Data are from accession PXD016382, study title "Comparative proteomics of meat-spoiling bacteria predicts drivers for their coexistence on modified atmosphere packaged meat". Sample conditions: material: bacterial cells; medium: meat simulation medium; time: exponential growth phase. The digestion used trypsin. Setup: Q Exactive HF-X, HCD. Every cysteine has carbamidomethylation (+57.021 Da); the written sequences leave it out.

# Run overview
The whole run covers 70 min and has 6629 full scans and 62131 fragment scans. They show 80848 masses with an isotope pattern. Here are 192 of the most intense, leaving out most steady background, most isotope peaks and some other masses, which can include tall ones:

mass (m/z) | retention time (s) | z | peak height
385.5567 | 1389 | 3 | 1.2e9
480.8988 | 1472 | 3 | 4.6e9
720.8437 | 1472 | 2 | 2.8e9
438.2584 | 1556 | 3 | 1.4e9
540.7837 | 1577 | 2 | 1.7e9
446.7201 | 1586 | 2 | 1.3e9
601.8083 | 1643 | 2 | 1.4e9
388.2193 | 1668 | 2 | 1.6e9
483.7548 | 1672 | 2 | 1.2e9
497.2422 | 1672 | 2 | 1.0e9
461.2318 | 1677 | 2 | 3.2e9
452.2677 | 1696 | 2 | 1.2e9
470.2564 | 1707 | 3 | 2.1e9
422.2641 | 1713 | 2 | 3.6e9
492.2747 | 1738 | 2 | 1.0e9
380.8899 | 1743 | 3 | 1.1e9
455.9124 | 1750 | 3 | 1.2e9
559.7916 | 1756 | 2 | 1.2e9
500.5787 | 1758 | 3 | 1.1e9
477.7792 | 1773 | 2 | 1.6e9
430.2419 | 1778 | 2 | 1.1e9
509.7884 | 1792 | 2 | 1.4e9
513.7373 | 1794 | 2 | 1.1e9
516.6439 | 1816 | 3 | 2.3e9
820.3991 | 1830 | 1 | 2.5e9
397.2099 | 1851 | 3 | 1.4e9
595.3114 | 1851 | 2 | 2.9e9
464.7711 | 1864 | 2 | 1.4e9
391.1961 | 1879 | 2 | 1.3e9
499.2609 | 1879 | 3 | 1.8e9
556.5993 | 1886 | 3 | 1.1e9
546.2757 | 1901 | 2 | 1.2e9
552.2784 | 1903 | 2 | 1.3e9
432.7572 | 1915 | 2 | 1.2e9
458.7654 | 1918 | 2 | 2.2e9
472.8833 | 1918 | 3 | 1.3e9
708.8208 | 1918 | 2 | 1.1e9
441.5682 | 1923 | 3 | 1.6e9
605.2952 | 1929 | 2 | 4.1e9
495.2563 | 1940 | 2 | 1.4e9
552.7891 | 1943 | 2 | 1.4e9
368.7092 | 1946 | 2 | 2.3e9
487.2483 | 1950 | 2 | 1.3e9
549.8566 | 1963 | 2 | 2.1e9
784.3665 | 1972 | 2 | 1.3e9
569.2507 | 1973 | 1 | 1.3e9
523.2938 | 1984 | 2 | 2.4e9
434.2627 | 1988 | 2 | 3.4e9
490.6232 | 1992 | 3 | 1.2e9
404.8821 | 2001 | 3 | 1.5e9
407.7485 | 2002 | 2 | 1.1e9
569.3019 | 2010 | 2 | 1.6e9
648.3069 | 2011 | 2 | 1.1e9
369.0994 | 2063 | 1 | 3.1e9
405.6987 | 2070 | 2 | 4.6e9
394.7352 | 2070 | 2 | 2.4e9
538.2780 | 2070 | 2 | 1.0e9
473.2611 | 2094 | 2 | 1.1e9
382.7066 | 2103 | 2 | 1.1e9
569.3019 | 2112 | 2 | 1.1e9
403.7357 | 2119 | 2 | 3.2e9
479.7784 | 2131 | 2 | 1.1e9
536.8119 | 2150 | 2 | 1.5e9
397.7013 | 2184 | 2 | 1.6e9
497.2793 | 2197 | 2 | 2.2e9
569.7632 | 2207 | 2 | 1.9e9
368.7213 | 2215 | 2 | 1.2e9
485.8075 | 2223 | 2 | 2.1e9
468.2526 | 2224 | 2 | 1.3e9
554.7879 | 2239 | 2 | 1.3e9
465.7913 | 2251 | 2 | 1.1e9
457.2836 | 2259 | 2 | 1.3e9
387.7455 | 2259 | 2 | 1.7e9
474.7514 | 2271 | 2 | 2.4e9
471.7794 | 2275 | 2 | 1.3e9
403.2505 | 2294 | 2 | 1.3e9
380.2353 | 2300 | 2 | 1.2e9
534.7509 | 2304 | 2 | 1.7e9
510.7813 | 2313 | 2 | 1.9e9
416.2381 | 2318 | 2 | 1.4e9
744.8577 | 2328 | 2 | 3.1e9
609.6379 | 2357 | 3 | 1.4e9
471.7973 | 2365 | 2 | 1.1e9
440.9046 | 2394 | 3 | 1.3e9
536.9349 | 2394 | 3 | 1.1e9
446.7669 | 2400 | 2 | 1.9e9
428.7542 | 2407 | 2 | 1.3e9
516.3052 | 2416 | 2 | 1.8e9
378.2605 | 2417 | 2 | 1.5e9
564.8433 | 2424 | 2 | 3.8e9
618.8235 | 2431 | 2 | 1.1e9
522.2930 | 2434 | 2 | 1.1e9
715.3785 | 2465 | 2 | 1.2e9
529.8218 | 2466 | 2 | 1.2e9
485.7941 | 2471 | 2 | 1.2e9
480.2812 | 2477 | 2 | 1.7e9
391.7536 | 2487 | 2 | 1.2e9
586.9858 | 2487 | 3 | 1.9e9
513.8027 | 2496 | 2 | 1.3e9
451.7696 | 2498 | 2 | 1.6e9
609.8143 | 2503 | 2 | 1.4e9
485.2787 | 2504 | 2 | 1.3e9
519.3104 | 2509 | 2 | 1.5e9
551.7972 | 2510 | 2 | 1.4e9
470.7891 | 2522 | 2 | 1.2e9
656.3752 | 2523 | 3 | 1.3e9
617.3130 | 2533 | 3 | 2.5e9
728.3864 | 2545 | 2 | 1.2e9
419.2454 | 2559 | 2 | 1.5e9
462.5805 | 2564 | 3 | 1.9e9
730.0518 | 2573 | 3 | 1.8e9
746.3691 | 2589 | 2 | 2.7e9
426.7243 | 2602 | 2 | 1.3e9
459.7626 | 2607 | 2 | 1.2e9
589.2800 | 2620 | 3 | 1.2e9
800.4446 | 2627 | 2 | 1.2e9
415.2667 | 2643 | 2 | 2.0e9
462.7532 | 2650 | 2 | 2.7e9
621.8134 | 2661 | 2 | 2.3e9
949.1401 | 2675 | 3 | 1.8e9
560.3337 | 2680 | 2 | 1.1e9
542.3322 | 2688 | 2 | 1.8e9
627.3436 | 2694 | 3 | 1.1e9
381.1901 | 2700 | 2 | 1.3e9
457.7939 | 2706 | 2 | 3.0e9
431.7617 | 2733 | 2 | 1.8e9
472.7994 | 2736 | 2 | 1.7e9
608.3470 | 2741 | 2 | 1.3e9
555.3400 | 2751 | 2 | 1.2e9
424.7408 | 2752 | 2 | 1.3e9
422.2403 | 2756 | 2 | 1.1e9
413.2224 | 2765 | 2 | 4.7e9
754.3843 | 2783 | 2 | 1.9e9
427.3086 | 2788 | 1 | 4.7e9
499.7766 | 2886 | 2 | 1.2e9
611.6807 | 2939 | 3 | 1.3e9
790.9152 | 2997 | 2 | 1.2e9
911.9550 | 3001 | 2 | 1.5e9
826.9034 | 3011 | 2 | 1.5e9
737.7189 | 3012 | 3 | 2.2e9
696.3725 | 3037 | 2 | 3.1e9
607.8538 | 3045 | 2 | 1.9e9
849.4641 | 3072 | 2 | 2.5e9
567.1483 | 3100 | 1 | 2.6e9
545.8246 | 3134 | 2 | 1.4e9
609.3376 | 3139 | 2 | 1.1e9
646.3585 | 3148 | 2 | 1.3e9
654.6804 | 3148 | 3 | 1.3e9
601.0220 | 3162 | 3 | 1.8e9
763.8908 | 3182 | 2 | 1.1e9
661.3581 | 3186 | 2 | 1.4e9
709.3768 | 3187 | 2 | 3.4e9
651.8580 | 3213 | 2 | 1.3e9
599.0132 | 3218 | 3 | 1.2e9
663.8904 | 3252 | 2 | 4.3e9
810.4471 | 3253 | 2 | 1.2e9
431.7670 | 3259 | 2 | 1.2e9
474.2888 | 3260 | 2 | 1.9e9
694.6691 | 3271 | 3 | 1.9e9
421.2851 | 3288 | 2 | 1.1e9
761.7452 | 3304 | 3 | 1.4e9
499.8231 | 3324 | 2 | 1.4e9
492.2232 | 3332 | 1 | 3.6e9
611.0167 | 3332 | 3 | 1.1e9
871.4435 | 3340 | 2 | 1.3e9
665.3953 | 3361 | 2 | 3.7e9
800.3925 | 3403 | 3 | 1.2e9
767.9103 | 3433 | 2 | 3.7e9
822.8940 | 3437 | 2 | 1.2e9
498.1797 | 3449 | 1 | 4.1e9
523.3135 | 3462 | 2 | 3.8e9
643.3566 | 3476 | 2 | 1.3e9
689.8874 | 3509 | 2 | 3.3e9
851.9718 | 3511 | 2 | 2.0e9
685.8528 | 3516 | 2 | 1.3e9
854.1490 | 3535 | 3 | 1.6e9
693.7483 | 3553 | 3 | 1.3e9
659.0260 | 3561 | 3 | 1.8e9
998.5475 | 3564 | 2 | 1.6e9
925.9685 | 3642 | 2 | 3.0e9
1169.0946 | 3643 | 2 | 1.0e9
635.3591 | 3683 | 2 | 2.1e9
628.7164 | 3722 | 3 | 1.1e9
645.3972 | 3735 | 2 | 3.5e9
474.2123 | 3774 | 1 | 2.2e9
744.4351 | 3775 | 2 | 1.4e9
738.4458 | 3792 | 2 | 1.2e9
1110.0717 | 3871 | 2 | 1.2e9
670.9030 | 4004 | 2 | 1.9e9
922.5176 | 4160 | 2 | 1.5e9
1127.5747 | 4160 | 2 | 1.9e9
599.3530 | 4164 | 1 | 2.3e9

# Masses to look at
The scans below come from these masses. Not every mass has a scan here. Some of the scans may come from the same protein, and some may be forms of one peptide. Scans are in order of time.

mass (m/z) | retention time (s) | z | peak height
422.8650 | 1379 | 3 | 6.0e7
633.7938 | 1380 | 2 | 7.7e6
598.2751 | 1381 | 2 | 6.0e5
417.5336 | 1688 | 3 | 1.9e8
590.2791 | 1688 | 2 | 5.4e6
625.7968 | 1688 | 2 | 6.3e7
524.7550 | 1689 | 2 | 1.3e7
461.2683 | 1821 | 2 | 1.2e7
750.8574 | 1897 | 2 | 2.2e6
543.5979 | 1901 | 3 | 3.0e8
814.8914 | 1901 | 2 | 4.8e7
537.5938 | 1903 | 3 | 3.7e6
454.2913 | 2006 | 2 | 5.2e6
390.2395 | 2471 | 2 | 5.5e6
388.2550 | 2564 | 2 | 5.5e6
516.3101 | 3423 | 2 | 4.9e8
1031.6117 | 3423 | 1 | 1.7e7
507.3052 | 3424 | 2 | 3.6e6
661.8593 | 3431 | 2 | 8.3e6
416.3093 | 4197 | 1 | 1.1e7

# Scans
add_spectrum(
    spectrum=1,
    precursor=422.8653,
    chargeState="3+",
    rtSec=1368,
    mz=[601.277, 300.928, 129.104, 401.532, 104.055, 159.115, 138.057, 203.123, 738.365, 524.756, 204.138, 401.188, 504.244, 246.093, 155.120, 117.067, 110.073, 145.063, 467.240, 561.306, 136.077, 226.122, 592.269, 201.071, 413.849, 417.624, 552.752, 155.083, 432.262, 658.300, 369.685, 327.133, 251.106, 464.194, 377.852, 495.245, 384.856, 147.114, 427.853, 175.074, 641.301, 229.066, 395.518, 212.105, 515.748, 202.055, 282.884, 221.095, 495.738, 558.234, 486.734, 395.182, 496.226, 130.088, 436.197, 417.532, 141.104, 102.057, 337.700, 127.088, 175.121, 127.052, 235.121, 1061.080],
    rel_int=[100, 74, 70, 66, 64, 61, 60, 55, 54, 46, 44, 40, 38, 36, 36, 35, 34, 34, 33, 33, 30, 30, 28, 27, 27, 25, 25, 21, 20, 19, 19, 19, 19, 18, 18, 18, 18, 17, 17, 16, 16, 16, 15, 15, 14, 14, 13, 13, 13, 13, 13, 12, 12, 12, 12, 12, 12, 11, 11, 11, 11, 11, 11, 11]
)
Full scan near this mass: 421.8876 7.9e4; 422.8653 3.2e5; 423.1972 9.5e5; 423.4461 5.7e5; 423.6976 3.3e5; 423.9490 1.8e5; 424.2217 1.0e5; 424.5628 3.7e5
Annotation: 175.121 y1+, 432.262 y3+, 561.306 y4+, 337.700 y5++, 467.240 y8++, 524.756 y9++, 515.748 y9-H2O++, 155.083 b2-CH4SO+, 201.071 b2-H2O+, 401.532 p-CH4SO+++, 102.057 Imm-E, 104.055 Imm-M
Match: AM[Oxidation]DSGDIEKER
Confidence in the match: 0.90
Protein: Large ribosomal subunit assembly factor BipA (typA, A0AAW9JUU0)

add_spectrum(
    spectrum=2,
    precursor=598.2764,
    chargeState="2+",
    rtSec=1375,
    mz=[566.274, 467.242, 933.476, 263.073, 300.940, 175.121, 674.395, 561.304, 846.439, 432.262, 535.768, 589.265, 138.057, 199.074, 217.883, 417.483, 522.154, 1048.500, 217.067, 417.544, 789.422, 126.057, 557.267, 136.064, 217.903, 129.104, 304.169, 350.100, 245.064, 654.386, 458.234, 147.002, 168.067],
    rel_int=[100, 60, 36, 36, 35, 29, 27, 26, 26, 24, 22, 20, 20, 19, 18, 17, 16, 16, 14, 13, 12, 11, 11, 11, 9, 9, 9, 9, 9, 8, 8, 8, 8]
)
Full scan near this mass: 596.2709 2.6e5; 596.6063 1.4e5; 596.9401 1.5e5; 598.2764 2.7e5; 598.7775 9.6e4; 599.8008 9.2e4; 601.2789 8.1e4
Relative to scan 1, the neutral mass is about 71.04 Da lighter. The two peak together, so the shorter may have broken off the longer in the ion source. Recurring here: scan 1's y1+, y3+, y4+ and y8++.
Annotation: 175.121 y1+, 304.169 y2+, 432.262 y3+, 561.304 y4+, 674.395 y5+, 789.422 y6+, 846.439 y7+, 933.476 y8+, 467.242 y8++, 1048.500 y9+, 263.073 b2+, 350.100 b3+, 522.154 b5+, 458.234 y8-H2O++, 199.074 b2-CH4SO+, 245.064 b2-H2O+, 566.274 p-CH4SO++, 589.265 p-H2O++
Match: M[Oxidation]DSGDIEKER
Confidence in the match: 0.99
Protein: Large ribosomal subunit assembly factor BipA (typA, A0AAW9JUU0)

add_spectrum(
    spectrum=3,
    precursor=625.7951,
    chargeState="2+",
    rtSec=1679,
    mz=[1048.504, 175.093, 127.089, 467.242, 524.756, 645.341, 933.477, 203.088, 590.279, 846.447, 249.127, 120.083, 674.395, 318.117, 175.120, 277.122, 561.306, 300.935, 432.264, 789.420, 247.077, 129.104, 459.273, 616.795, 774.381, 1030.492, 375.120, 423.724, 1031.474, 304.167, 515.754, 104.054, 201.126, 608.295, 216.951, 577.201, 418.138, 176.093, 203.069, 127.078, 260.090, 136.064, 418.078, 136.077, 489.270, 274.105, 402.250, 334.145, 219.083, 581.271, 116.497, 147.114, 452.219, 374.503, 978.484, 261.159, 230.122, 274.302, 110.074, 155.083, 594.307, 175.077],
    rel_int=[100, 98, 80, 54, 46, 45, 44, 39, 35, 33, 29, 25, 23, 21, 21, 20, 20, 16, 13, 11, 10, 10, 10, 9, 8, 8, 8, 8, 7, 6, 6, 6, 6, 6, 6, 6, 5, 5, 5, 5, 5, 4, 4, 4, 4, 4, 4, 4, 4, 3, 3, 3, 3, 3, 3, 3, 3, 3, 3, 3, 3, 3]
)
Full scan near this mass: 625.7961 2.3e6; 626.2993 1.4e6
Compared with scan 1, this peptide measures about 16.00 Da lighter. Recurring here: scan 1's y1+, y3+, y4+, y8++ and y9++.
Annotation: 175.120 y1+, 304.167 y2+, 432.264 y3+, 561.306 y4+, 674.395 y5+, 789.420 y6+, 846.447 y7+, 423.724 y7++, 933.477 y8+, 467.242 y8++, 1048.504 y9+, 524.756 y9++, 590.279 y10++, 203.088 b2+, 318.117 b3+, 577.201 b6+, 1030.492 y9-H2O+, 1031.474 y9-NH3+, 515.754 y9-H2O++, 581.271 y10-H2O++, 175.093 a2+, 616.795 p-H2O++, 203.069 DS internal, 219.083 MD-CO internal, 247.077 MD internal, 260.090 DSG internal, 375.120 DSGD internal, 104.054 Imm-M
Match: AMDSGDIEKER
Confidence in the match: 0.99
Protein: Large ribosomal subunit assembly factor BipA (typA, A0AAW9JUU0)

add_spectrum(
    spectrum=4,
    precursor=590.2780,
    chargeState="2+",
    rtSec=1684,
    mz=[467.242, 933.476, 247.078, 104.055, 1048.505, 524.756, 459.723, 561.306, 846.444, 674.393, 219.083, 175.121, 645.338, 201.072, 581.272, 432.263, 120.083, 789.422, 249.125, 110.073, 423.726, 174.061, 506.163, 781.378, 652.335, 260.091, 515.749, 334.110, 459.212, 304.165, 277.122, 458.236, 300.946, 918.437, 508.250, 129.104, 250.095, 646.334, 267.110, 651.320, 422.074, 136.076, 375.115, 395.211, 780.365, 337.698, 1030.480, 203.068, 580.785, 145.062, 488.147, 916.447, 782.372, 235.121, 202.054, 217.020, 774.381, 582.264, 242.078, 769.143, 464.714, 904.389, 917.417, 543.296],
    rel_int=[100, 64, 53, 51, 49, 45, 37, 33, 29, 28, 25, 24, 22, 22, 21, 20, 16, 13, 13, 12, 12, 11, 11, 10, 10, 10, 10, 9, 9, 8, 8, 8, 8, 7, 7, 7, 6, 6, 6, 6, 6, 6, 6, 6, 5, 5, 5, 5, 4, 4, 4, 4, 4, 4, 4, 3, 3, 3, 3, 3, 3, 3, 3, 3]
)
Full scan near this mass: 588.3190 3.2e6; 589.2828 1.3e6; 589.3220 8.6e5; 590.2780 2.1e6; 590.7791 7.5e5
Against scan 2, this peptide measures about 16.00 Da lighter. Shared peaks include scan 2's y3+, y4+, y5+, y6+, y7+, y8+, y8++ and y9+. Shifted by that mass: scan 2's b2+ to 247.078, b3+ to 334.110, b5+ to 506.163.
Annotation: 175.121 y1+, 304.165 y2+, 432.263 y3+, 561.306 y4+, 674.393 y5+, 337.698 y5++, 789.422 y6+, 395.211 y6++, 846.444 y7+, 423.726 y7++, 933.476 y8+, 467.242 y8++, 1048.505 y9+, 524.756 y9++, 247.078 b2+, 334.110 b3+, 506.163 b5+, 543.296 y4-H2O+, 916.447 y8-NH3+, 458.236 y8-H2O++, 515.749 y9-H2O++, 488.147 b5-H2O+, 219.083 a2+, 581.272 p-H2O++, 145.062 SG internal, 203.068 DS internal, 242.078 DSG-H2O internal, 260.091 DSG internal, 104.055 Imm-M
Match: MDSGDIEKER
Confidence in the match: 0.99
Protein: Large ribosomal subunit assembly factor BipA (typA, A0AAW9JUU0)

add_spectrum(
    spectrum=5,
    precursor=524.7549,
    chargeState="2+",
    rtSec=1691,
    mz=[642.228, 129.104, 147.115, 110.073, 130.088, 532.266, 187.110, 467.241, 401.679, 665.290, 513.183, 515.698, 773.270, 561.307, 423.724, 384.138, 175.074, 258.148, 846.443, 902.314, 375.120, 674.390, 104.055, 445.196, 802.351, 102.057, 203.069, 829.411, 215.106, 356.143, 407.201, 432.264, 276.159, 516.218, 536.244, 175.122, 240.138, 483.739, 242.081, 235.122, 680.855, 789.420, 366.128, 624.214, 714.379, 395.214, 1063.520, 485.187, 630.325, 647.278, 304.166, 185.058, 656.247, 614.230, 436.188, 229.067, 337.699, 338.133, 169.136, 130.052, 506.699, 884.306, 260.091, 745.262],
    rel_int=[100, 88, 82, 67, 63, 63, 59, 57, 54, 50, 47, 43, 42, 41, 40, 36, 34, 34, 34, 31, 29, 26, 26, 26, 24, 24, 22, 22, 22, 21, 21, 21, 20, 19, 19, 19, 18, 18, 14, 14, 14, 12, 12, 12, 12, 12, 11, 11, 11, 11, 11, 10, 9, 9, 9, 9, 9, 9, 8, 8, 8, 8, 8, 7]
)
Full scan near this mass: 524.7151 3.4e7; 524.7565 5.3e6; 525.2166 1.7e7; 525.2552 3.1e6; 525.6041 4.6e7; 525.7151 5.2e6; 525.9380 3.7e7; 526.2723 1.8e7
Relative to scan 4, this peptide measures about 131.05 Da lighter. The two peak together, so the shorter may have broken off the longer in the ion source. The peaks in common include scan 4's y4+, y5+, y5++, y6+, y6++, y7+, y7++ and y8++. Shifted by that mass: scan 4's b3+ to 203.069 (b2+ here), b5+ to 375.120 (b4+ here).
Annotation: 175.122 y1+, 304.166 y2+, 432.264 y3+, 561.307 y4+, 674.390 y5+, 337.699 y5++, 789.420 y6+, 395.214 y6++, 846.443 y7+, 423.724 y7++, 467.241 y8++, 203.069 b2+, 260.091 b3+, 375.120 b4+, 829.411 y7-NH3+, 185.058 b2-H2O+, 242.081 b3-H2O+, 175.074 a2+, 102.057 Imm-E
Match: DSGDIEKER
Confidence in the match: 0.99
Protein: Large ribosomal subunit assembly factor BipA (typA, A0AAW9JUU0)

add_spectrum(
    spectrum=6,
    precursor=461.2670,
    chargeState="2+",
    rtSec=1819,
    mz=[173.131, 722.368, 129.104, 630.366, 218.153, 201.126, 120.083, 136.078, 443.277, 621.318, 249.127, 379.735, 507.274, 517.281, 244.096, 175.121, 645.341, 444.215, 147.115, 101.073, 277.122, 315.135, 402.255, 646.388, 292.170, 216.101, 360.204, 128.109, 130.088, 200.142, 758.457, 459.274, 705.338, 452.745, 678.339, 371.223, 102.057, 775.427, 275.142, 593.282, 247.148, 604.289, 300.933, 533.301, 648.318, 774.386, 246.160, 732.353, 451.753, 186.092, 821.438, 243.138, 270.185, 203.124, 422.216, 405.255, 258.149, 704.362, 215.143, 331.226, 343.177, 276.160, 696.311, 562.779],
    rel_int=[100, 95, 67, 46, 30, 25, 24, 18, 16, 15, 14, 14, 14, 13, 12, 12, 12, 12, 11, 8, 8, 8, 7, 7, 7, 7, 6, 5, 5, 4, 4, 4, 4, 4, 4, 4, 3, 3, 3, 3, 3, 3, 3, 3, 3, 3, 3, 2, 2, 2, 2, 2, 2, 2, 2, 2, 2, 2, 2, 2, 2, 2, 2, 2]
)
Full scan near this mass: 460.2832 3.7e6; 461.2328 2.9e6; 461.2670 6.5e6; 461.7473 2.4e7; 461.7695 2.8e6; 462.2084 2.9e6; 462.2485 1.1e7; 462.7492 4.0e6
Annotation: 175.121 y1+, 402.255 y3+, 517.281 y4+, 630.366 y5+, 758.457 y6+, 379.735 y6++, 292.170 b2+, 405.255 b3+, 371.223 y6-NH3++, 275.142 b2-NH3+, 101.073 Imm-Q, 136.078 Imm-Y
Match: YKLDQVR
Confidence in the match: 0.55
Could also be: something else - 0.45
Protein: Dihydrofolate reductase family protein (RAK27_06735, A0AAW9JXI2), if the peptide is right

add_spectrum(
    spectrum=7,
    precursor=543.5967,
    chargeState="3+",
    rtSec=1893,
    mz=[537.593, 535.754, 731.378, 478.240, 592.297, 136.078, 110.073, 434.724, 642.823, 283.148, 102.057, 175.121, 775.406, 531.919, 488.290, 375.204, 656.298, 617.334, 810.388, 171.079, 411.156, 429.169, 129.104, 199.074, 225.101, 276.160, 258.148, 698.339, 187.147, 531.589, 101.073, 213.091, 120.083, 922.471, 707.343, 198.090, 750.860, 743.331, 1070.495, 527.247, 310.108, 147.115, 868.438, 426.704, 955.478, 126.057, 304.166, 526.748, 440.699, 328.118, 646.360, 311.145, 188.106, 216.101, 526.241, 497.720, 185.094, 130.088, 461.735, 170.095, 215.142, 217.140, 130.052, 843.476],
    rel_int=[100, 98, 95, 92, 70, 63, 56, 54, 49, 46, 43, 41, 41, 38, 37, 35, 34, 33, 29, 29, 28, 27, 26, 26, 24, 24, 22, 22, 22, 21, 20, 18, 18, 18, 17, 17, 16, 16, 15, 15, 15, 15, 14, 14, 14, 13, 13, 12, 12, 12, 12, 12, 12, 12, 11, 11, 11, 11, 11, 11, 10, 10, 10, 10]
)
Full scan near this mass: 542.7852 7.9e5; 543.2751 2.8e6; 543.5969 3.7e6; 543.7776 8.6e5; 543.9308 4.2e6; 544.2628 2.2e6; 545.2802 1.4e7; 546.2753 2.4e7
Annotation: 175.121 y1+, 304.166 y2+, 375.204 y3+, 188.106 y3++, 488.290 y4+, 617.334 y5+, 731.378 y6+, 868.438 y7+, 434.724 y7++, 955.478 y8+, 478.240 y8++, 1070.495 y9+, 535.754 y9++, 592.297 y10++, 642.823 y11++, 707.343 y12++, 750.860 y13++, 216.101 b2+, 526.748 y9-H2O++, 698.339 y12-H2O++, 198.090 b2-H2O+, 199.074 b2-NH3+, 328.118 b3-NH3+, 429.169 b4-NH3+, 656.298 b6-H2O+, 743.331 b7-H2O+, 440.699 b8-H2O++, 497.720 b9-H2O++, 101.073 a1+, 537.593 p-H2O+++, 187.147 TL-CO internal, 215.142 TL internal, 225.101 SH internal, 102.057 Imm-E, 110.073 Imm-H, 527.247 y9-H2O++ isotope
Match: QSETLDSHNELAER
Confidence in the match: 0.99
Protein: Large ribosomal subunit assembly factor BipA (typA, A0AAW9JUU0)
Likely interfering peptide: YFEVRDEK (2+), giving 147.115 y1+, 276.160 y2+, 311.145 b2+, 646.360 y5+, 775.406 y6+, 810.388 b6+, 922.471 y7+

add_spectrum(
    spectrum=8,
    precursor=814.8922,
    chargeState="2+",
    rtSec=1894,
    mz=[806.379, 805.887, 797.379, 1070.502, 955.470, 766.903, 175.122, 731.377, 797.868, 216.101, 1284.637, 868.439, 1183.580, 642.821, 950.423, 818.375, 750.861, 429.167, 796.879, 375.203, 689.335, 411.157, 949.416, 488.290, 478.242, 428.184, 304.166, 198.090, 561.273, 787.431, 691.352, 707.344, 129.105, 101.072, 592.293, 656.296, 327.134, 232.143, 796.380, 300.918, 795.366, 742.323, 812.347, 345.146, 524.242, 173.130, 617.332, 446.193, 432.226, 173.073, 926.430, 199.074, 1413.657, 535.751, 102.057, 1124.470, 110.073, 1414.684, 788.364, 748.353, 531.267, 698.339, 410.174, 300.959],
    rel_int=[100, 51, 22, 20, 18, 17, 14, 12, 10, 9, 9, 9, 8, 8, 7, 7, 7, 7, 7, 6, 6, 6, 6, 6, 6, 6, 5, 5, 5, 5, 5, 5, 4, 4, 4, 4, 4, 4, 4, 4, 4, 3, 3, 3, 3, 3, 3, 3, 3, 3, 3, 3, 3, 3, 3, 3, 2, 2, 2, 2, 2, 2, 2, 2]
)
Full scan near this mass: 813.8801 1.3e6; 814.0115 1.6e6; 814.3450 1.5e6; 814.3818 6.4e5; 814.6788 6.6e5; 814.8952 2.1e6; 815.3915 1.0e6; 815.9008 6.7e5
The same neutral mass as scan 7, in a different charge state and at about the same time. Recurring here: that scan's y8+, y8++, y9+, y9++, y10++, y11++, y12++ and y13++.
Annotation: 175.122 y1+, 304.166 y2+, 375.203 y3+, 488.290 y4+, 617.332 y5+, 731.377 y6+, 868.439 y7+, 955.470 y8+, 478.242 y8++, 1070.502 y9+, 535.751 y9++, 1183.580 y10+, 592.293 y10++, 1284.637 y11+, 642.821 y11++, 707.344 y12++, 750.861 y13++, 216.101 b2+, 345.146 b3+, 446.193 b4+, 698.339 y12-H2O++, 198.090 b2-H2O+, 199.074 b2-NH3+, 327.134 b3-H2O+, 428.184 b4-H2O+, 429.167 b4-NH3+, 656.296 b6-H2O+, 1124.470 b10-NH3+, 101.072 a1+, 805.887 p-H2O++, 806.379 p-NH3++, 102.057 Imm-E, 110.073 Imm-H
Match: QSETLDSHNELAER
Confidence in the match: 0.99
Protein: Large ribosomal subunit assembly factor BipA (typA, A0AAW9JUU0)

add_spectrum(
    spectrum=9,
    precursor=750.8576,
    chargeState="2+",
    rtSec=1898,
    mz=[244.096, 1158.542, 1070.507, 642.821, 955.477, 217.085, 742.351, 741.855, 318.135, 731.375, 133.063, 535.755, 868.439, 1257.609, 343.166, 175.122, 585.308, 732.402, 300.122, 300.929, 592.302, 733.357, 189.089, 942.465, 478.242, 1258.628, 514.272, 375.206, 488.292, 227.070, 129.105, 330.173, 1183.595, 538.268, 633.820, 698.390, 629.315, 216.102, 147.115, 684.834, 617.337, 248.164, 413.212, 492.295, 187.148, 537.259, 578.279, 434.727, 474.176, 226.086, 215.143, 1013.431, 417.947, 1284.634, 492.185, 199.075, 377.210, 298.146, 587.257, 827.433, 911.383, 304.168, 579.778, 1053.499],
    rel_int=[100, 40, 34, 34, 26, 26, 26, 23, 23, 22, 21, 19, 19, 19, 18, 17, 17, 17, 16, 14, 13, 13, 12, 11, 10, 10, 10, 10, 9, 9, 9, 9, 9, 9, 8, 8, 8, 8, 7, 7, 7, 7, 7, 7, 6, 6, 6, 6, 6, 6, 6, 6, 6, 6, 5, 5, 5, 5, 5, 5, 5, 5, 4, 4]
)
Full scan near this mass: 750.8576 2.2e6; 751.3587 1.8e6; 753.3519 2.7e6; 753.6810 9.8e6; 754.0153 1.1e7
Relative to scan 7, the neutral mass is about 128.07 Da lighter. Recurring here: scan 7's y7+, y7++, y8+, y8++, y9+, y9++, y10++ and y11++.
Annotation: 175.122 y1+, 304.168 y2+, 375.206 y3+, 488.292 y4+, 617.337 y5+, 731.375 y6+, 868.439 y7+, 434.727 y7++, 955.477 y8+, 478.242 y8++, 1070.507 y9+, 535.755 y9++, 1183.595 y10+, 592.302 y10++, 1284.634 y11+, 642.821 y11++, 217.085 b2+, 318.135 b3+, 1013.431 b9+, 633.820 y11-H2O++, 199.075 b2-H2O+, 300.122 b3-H2O+, 413.212 b4-H2O+, 189.089 a2+, 741.855 p-H2O++, 742.351 p-NH3++, 330.173 TLD internal
Match: SETLDSHNELAER
Confidence in the match: 0.99
Protein: Large ribosomal subunit assembly factor BipA (typA, A0AAW9JUU0)

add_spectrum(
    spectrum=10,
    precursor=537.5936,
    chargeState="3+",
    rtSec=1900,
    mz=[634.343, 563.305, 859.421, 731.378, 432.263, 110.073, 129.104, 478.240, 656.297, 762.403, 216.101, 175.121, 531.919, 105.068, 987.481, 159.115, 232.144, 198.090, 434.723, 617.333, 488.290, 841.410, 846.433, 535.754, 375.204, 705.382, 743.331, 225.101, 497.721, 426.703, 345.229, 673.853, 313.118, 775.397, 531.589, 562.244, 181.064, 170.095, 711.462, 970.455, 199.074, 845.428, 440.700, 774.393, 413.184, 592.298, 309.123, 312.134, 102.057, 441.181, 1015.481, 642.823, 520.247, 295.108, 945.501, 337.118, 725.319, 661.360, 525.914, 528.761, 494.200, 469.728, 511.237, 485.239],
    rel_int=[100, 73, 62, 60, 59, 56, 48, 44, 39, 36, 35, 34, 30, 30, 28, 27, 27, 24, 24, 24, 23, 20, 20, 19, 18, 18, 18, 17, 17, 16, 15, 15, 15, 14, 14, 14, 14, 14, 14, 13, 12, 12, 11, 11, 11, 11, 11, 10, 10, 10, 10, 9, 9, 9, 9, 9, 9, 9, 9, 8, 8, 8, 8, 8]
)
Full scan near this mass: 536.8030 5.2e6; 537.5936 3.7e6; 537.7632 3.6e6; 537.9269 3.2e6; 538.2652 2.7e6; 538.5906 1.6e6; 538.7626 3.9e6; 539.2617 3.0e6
Against scan 7, this peptide measures about 18.01 Da lighter. Recurring here: that scan's y4+, y5+, y6+, y7++, y8++, y9++, y10++ and y11++.
Annotation: 175.121 y1+, 375.204 y3+, 488.290 y4+, 617.333 y5+, 731.378 y6+, 434.723 y7++, 478.240 y8++, 535.754 y9++, 592.298 y10++, 642.823 y11++, 216.101 b2+, 656.297 b6+, 743.331 b7+, 440.700 b8++, 497.721 b9++, 562.244 b10++, 469.728 y8-NH3++, 198.090 b2-H2O+, 199.074 b2-NH3+, 309.123 b3-H2O+, 725.319 b7-H2O+, 531.589 p-H2O+++, 531.919 p-NH3+++, 102.057 Imm-E, 110.073 Imm-H
Match: QSE[Dehydrated]TLDSHNELAER
Confidence in the match: 0.80
Could also be: QS[Dehydrated]ETLDSHNELAER - 0.10
Protein: Large ribosomal subunit assembly factor BipA (typA, A0AAW9JUU0)

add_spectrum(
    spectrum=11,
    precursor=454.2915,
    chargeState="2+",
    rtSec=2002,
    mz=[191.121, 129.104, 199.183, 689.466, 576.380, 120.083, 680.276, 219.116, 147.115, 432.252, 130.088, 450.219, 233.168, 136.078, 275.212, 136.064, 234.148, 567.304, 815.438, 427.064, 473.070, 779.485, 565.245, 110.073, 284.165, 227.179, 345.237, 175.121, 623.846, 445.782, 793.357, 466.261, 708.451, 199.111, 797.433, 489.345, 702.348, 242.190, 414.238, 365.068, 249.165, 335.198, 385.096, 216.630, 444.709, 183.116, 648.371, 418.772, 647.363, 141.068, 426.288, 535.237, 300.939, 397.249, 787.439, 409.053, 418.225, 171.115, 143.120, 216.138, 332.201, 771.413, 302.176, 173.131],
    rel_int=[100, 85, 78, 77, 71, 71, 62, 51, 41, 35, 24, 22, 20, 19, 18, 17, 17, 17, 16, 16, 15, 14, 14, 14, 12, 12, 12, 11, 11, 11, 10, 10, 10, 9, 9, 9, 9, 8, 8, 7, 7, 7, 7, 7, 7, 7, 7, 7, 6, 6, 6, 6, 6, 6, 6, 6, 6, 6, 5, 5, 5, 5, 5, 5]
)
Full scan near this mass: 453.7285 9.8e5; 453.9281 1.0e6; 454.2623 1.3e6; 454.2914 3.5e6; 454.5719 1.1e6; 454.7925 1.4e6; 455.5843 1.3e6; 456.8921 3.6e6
Annotation: 147.115 y1+, 275.212 y2+, 489.345 y4+, 576.380 y5+, 689.466 y6+, 345.237 y6++, 418.772 y7++, 219.116 b2+, 332.201 b3+, 129.104 y1-H2O+, 130.088 y1-NH3+, 191.121 a2+, 445.782 p-NH3++, 284.165 IST-H2O internal, 302.176 IST internal, 120.083 Imm-F
Match: AFISTIKK
Confidence in the match: 0.99
Protein: Dihydrofolate reductase family protein (RAK27_06735, A0AAW9JXI2)

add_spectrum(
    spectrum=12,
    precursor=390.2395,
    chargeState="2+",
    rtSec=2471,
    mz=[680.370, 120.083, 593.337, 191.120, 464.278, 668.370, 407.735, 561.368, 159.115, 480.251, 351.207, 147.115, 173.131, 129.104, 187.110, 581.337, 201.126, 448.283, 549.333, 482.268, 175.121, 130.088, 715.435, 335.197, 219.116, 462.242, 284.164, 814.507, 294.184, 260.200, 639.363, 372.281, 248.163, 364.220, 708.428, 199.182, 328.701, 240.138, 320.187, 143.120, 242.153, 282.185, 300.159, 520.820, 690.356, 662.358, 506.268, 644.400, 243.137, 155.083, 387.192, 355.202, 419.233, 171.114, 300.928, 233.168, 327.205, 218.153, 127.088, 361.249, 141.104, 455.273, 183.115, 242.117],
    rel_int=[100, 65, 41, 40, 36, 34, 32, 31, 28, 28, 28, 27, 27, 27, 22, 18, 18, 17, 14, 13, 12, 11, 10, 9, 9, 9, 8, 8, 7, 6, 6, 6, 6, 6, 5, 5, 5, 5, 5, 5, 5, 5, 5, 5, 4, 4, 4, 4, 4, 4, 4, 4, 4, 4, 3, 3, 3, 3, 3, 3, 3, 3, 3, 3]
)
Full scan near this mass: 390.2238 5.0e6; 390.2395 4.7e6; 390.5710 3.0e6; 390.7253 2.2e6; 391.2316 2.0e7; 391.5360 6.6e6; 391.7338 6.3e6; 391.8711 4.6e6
Relative to scan 11, this peptide measures about 128.10 Da lighter. Recurring here: that scan's b2+ and y1+. Shifted by that mass: scan 11's y4+ to 361.249 (y3+ here), y5+ to 448.283 (y4+ here), y6+ to 561.368 (y5+ here).
Annotation: 147.115 y1+, 260.200 y2+, 361.249 y3+, 448.283 y4+, 561.368 y5+, 219.116 b2+, 419.233 b4+, 129.104 y1-H2O+, 130.088 y1-NH3+, 191.120 a2+, 120.083 Imm-F
Match: AFISTIK
Confidence in the match: 0.90
Protein: Dihydrofolate reductase family protein (RAK27_06735, A0AAW9JXI2)
Likely interfering peptide: VSIEGFK (2+), giving 187.110 b2+, 294.184 y2+, 351.207 y3+, 480.251 y4+, 593.337 y5+, 680.370 y6+

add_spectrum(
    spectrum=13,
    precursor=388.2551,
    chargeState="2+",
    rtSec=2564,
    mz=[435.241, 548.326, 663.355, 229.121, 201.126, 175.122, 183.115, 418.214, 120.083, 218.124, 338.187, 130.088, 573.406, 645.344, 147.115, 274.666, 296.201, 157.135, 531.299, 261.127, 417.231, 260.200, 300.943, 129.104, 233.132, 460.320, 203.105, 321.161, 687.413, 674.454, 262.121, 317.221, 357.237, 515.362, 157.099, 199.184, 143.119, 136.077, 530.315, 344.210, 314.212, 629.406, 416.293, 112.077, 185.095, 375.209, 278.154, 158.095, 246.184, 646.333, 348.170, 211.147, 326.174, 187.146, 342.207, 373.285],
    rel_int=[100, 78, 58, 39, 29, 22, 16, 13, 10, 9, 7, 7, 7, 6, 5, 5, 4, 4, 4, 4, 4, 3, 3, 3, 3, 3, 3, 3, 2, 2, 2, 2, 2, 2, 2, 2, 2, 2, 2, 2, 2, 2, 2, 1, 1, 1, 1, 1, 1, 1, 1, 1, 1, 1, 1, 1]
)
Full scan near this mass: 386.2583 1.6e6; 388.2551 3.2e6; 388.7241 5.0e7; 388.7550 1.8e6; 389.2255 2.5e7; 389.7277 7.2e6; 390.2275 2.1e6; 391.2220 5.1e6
Annotation: 147.115 y1+, 260.200 y2+, 373.285 y3+, 460.320 y4+, 573.406 y5+, 674.454 y6+, 203.105 b2+, 129.104 y1-H2O+, 130.088 y1-NH3+, 185.095 b2-H2O+
Match: TTLSILK
Confidence in the match: 0.90
Protein: ATP-binding cassette domain-containing protein (RAK27_09625, A0AAW9JTT1)

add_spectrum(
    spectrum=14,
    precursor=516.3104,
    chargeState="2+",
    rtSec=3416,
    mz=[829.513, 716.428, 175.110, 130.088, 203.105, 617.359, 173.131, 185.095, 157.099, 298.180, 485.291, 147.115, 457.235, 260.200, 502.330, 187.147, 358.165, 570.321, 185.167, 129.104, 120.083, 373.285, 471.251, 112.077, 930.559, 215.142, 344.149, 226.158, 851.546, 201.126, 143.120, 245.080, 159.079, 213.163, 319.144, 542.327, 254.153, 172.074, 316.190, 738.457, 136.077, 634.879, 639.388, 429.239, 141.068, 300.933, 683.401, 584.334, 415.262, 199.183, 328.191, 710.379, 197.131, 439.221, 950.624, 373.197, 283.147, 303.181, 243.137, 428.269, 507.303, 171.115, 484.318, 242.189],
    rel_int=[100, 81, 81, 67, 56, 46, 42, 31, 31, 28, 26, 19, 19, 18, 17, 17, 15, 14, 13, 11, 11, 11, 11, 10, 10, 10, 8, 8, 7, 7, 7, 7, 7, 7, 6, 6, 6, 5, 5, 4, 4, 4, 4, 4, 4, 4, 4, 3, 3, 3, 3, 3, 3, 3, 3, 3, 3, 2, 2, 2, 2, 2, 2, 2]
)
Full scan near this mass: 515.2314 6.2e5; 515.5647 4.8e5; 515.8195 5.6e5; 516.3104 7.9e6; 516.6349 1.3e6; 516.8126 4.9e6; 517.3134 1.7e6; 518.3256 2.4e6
Annotation: 147.115 y1+, 260.200 y2+, 373.285 y3+, 502.330 y4+, 617.359 y5+, 716.428 y6+, 829.513 y7+, 930.559 y8+, 203.105 b2+, 316.190 b3+, 415.262 b4+, 129.104 y1-H2O+, 130.088 y1-NH3+, 242.189 y2-H2O+, 484.318 y4-H2O+, 185.095 b2-H2O+, 298.180 b3-H2O+, 175.110 a2+, 507.303 p-H2O++, 185.167 LV-CO internal, 187.147 TL-CO internal, 197.131 TL-H2O internal, 213.163 LV internal, 215.142 TL internal, 243.137 EL internal, 245.080 DE internal, 328.191 LVD internal, 344.149 VDE internal, 358.165 DEL internal, 429.239 TLVD internal, 457.235 LVDE internal, 471.251 DELL internal
Match: TTLVDELLK
Confidence in the match: 0.85
Could also be: TTIVDELLK - 0.10
Protein: Large ribosomal subunit assembly factor BipA (typA, A0AAW9JUU0)

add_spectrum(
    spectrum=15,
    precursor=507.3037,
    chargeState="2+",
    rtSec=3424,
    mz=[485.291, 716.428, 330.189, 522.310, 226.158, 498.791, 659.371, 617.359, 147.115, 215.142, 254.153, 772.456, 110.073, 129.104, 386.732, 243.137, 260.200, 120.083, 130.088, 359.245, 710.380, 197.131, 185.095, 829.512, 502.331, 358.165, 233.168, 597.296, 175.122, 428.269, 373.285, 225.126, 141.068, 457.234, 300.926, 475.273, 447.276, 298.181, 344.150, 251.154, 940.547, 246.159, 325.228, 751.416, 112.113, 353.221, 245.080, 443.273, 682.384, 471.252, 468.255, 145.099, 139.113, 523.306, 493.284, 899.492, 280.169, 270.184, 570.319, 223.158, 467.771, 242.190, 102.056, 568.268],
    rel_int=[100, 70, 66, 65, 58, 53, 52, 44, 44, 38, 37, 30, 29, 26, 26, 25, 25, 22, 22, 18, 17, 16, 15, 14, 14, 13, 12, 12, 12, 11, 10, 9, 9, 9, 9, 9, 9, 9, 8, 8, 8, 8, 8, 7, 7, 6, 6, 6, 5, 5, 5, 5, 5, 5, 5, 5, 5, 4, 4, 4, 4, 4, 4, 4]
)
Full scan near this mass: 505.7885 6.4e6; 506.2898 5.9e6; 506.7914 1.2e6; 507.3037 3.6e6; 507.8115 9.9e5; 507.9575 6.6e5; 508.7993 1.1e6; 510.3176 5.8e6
Annotation: 147.115 y1+, 260.200 y2+, 373.285 y3+, 502.331 y4+, 617.359 y5+, 716.428 y6+, 829.512 y7+, 185.095 b2+, 298.181 b3+, 129.104 y1-H2O+, 130.088 y1-NH3+, 242.190 y2-H2O+, 280.169 b3-H2O+, 270.184 a3+, 498.791 p-NH3++, 344.150 VDE internal, 358.165 DEL internal, 457.234 LVDE internal, 471.252 DELL internal, 102.056 Imm-E
Match: T[Dehydrated]TLVDELLK
Confidence in the match: 0.35
Could also be: TT[Dehydrated]LVDELLK - 0.35; TT[Dehydrated]IVDELLK - 0.15
Protein: Large ribosomal subunit assembly factor BipA (typA, A0AAW9JUU0)

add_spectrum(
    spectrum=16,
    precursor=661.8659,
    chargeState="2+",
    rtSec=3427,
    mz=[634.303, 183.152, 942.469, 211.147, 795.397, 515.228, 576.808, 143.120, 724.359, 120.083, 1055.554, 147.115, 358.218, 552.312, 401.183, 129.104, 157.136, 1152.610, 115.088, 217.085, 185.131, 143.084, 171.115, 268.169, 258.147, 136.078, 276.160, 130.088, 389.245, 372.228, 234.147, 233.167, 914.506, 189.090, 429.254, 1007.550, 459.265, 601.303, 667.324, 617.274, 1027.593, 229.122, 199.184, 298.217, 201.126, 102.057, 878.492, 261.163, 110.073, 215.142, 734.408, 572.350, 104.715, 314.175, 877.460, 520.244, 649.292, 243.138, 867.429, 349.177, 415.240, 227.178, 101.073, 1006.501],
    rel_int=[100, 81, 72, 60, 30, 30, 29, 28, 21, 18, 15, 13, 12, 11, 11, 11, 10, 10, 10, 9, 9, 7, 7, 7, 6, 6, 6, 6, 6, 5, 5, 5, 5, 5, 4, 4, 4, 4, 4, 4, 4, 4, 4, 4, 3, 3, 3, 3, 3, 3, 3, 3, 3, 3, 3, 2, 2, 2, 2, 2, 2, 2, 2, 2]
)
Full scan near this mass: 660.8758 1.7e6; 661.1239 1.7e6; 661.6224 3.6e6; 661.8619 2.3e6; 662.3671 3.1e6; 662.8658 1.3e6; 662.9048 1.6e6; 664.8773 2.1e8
Annotation: 147.115 y1+, 276.160 y2+, 389.245 y3+, 552.312 y4+, 724.359 y6+, 795.397 y7+, 942.469 y8+, 1055.554 y9+, 1152.610 y10+, 576.808 y10++, 171.115 b2+, 268.169 b3+, 129.104 y1-H2O+, 130.088 y1-NH3+, 258.147 y2-H2O+, 143.120 a2+, 358.218 PLF internal, 429.254 PLFA internal, 601.303 PLFAGD internal, 102.057 Imm-E, 120.083 Imm-F, 136.078 Imm-Y
Match: GIPLFAGDYLEK
Confidence in the match: 0.99
Protein: Dihydrofolate reductase family protein (RAK27_06735, A0AAW9JXI2)

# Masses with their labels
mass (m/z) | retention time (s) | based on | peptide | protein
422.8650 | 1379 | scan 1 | AM[Oxidation]DSGDIEKER | typA
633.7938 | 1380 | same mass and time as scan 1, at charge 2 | AM[Oxidation]DSGDIEKER | typA
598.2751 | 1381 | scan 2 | M[Oxidation]DSGDIEKER | typA
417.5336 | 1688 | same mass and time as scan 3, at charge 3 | AMDSGDIEKER | typA
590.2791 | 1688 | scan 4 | MDSGDIEKER | typA
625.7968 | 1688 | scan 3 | AMDSGDIEKER | typA
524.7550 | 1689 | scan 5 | DSGDIEKER | typA
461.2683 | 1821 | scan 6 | YKLDQVR (uncertain) | Dihydrofolate reductase family protein (A0AAW9JXI2), if the peptide is right
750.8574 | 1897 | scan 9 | SETLDSHNELAER | typA
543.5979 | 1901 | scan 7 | QSETLDSHNELAER | typA
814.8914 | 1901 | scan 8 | QSETLDSHNELAER | typA
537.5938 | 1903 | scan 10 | QSE[Dehydrated]TLDSHNELAER (site uncertain) | typA
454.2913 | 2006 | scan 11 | AFISTIKK | Dihydrofolate reductase family protein (A0AAW9JXI2)
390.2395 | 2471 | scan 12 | AFISTIK | Dihydrofolate reductase family protein (A0AAW9JXI2)
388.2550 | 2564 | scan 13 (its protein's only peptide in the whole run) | TTLSILK | ATP-binding cassette domain-containing protein (A0AAW9JTT1) (rests on one peptide)
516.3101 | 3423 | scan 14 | TTLVDELLK | typA
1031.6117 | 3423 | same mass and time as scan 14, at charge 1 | TTLVDELLK | typA
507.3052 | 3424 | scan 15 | T[Dehydrated]TLVDELLK (site uncertain) | typA
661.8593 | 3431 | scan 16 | GIPLFAGDYLEK | Dihydrofolate reductase family protein (A0AAW9JXI2)
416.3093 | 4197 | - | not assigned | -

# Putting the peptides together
- Scans 1, 2, 3, 4, 5, 7, 8, 9, 10, 14 and 15: 6 peptides of Large ribosomal subunit assembly factor BipA (typA, A0AAW9JUU0). These scans cover residues 21-54 of its 613 residues.
- Scans 11, 12 and 16: 3 peptides of Dihydrofolate reductase family protein (RAK27_06735, A0AAW9JXI2). These scans cover residues 96-103 and 142-153 of its 174 residues. Scan 6 may belong here too.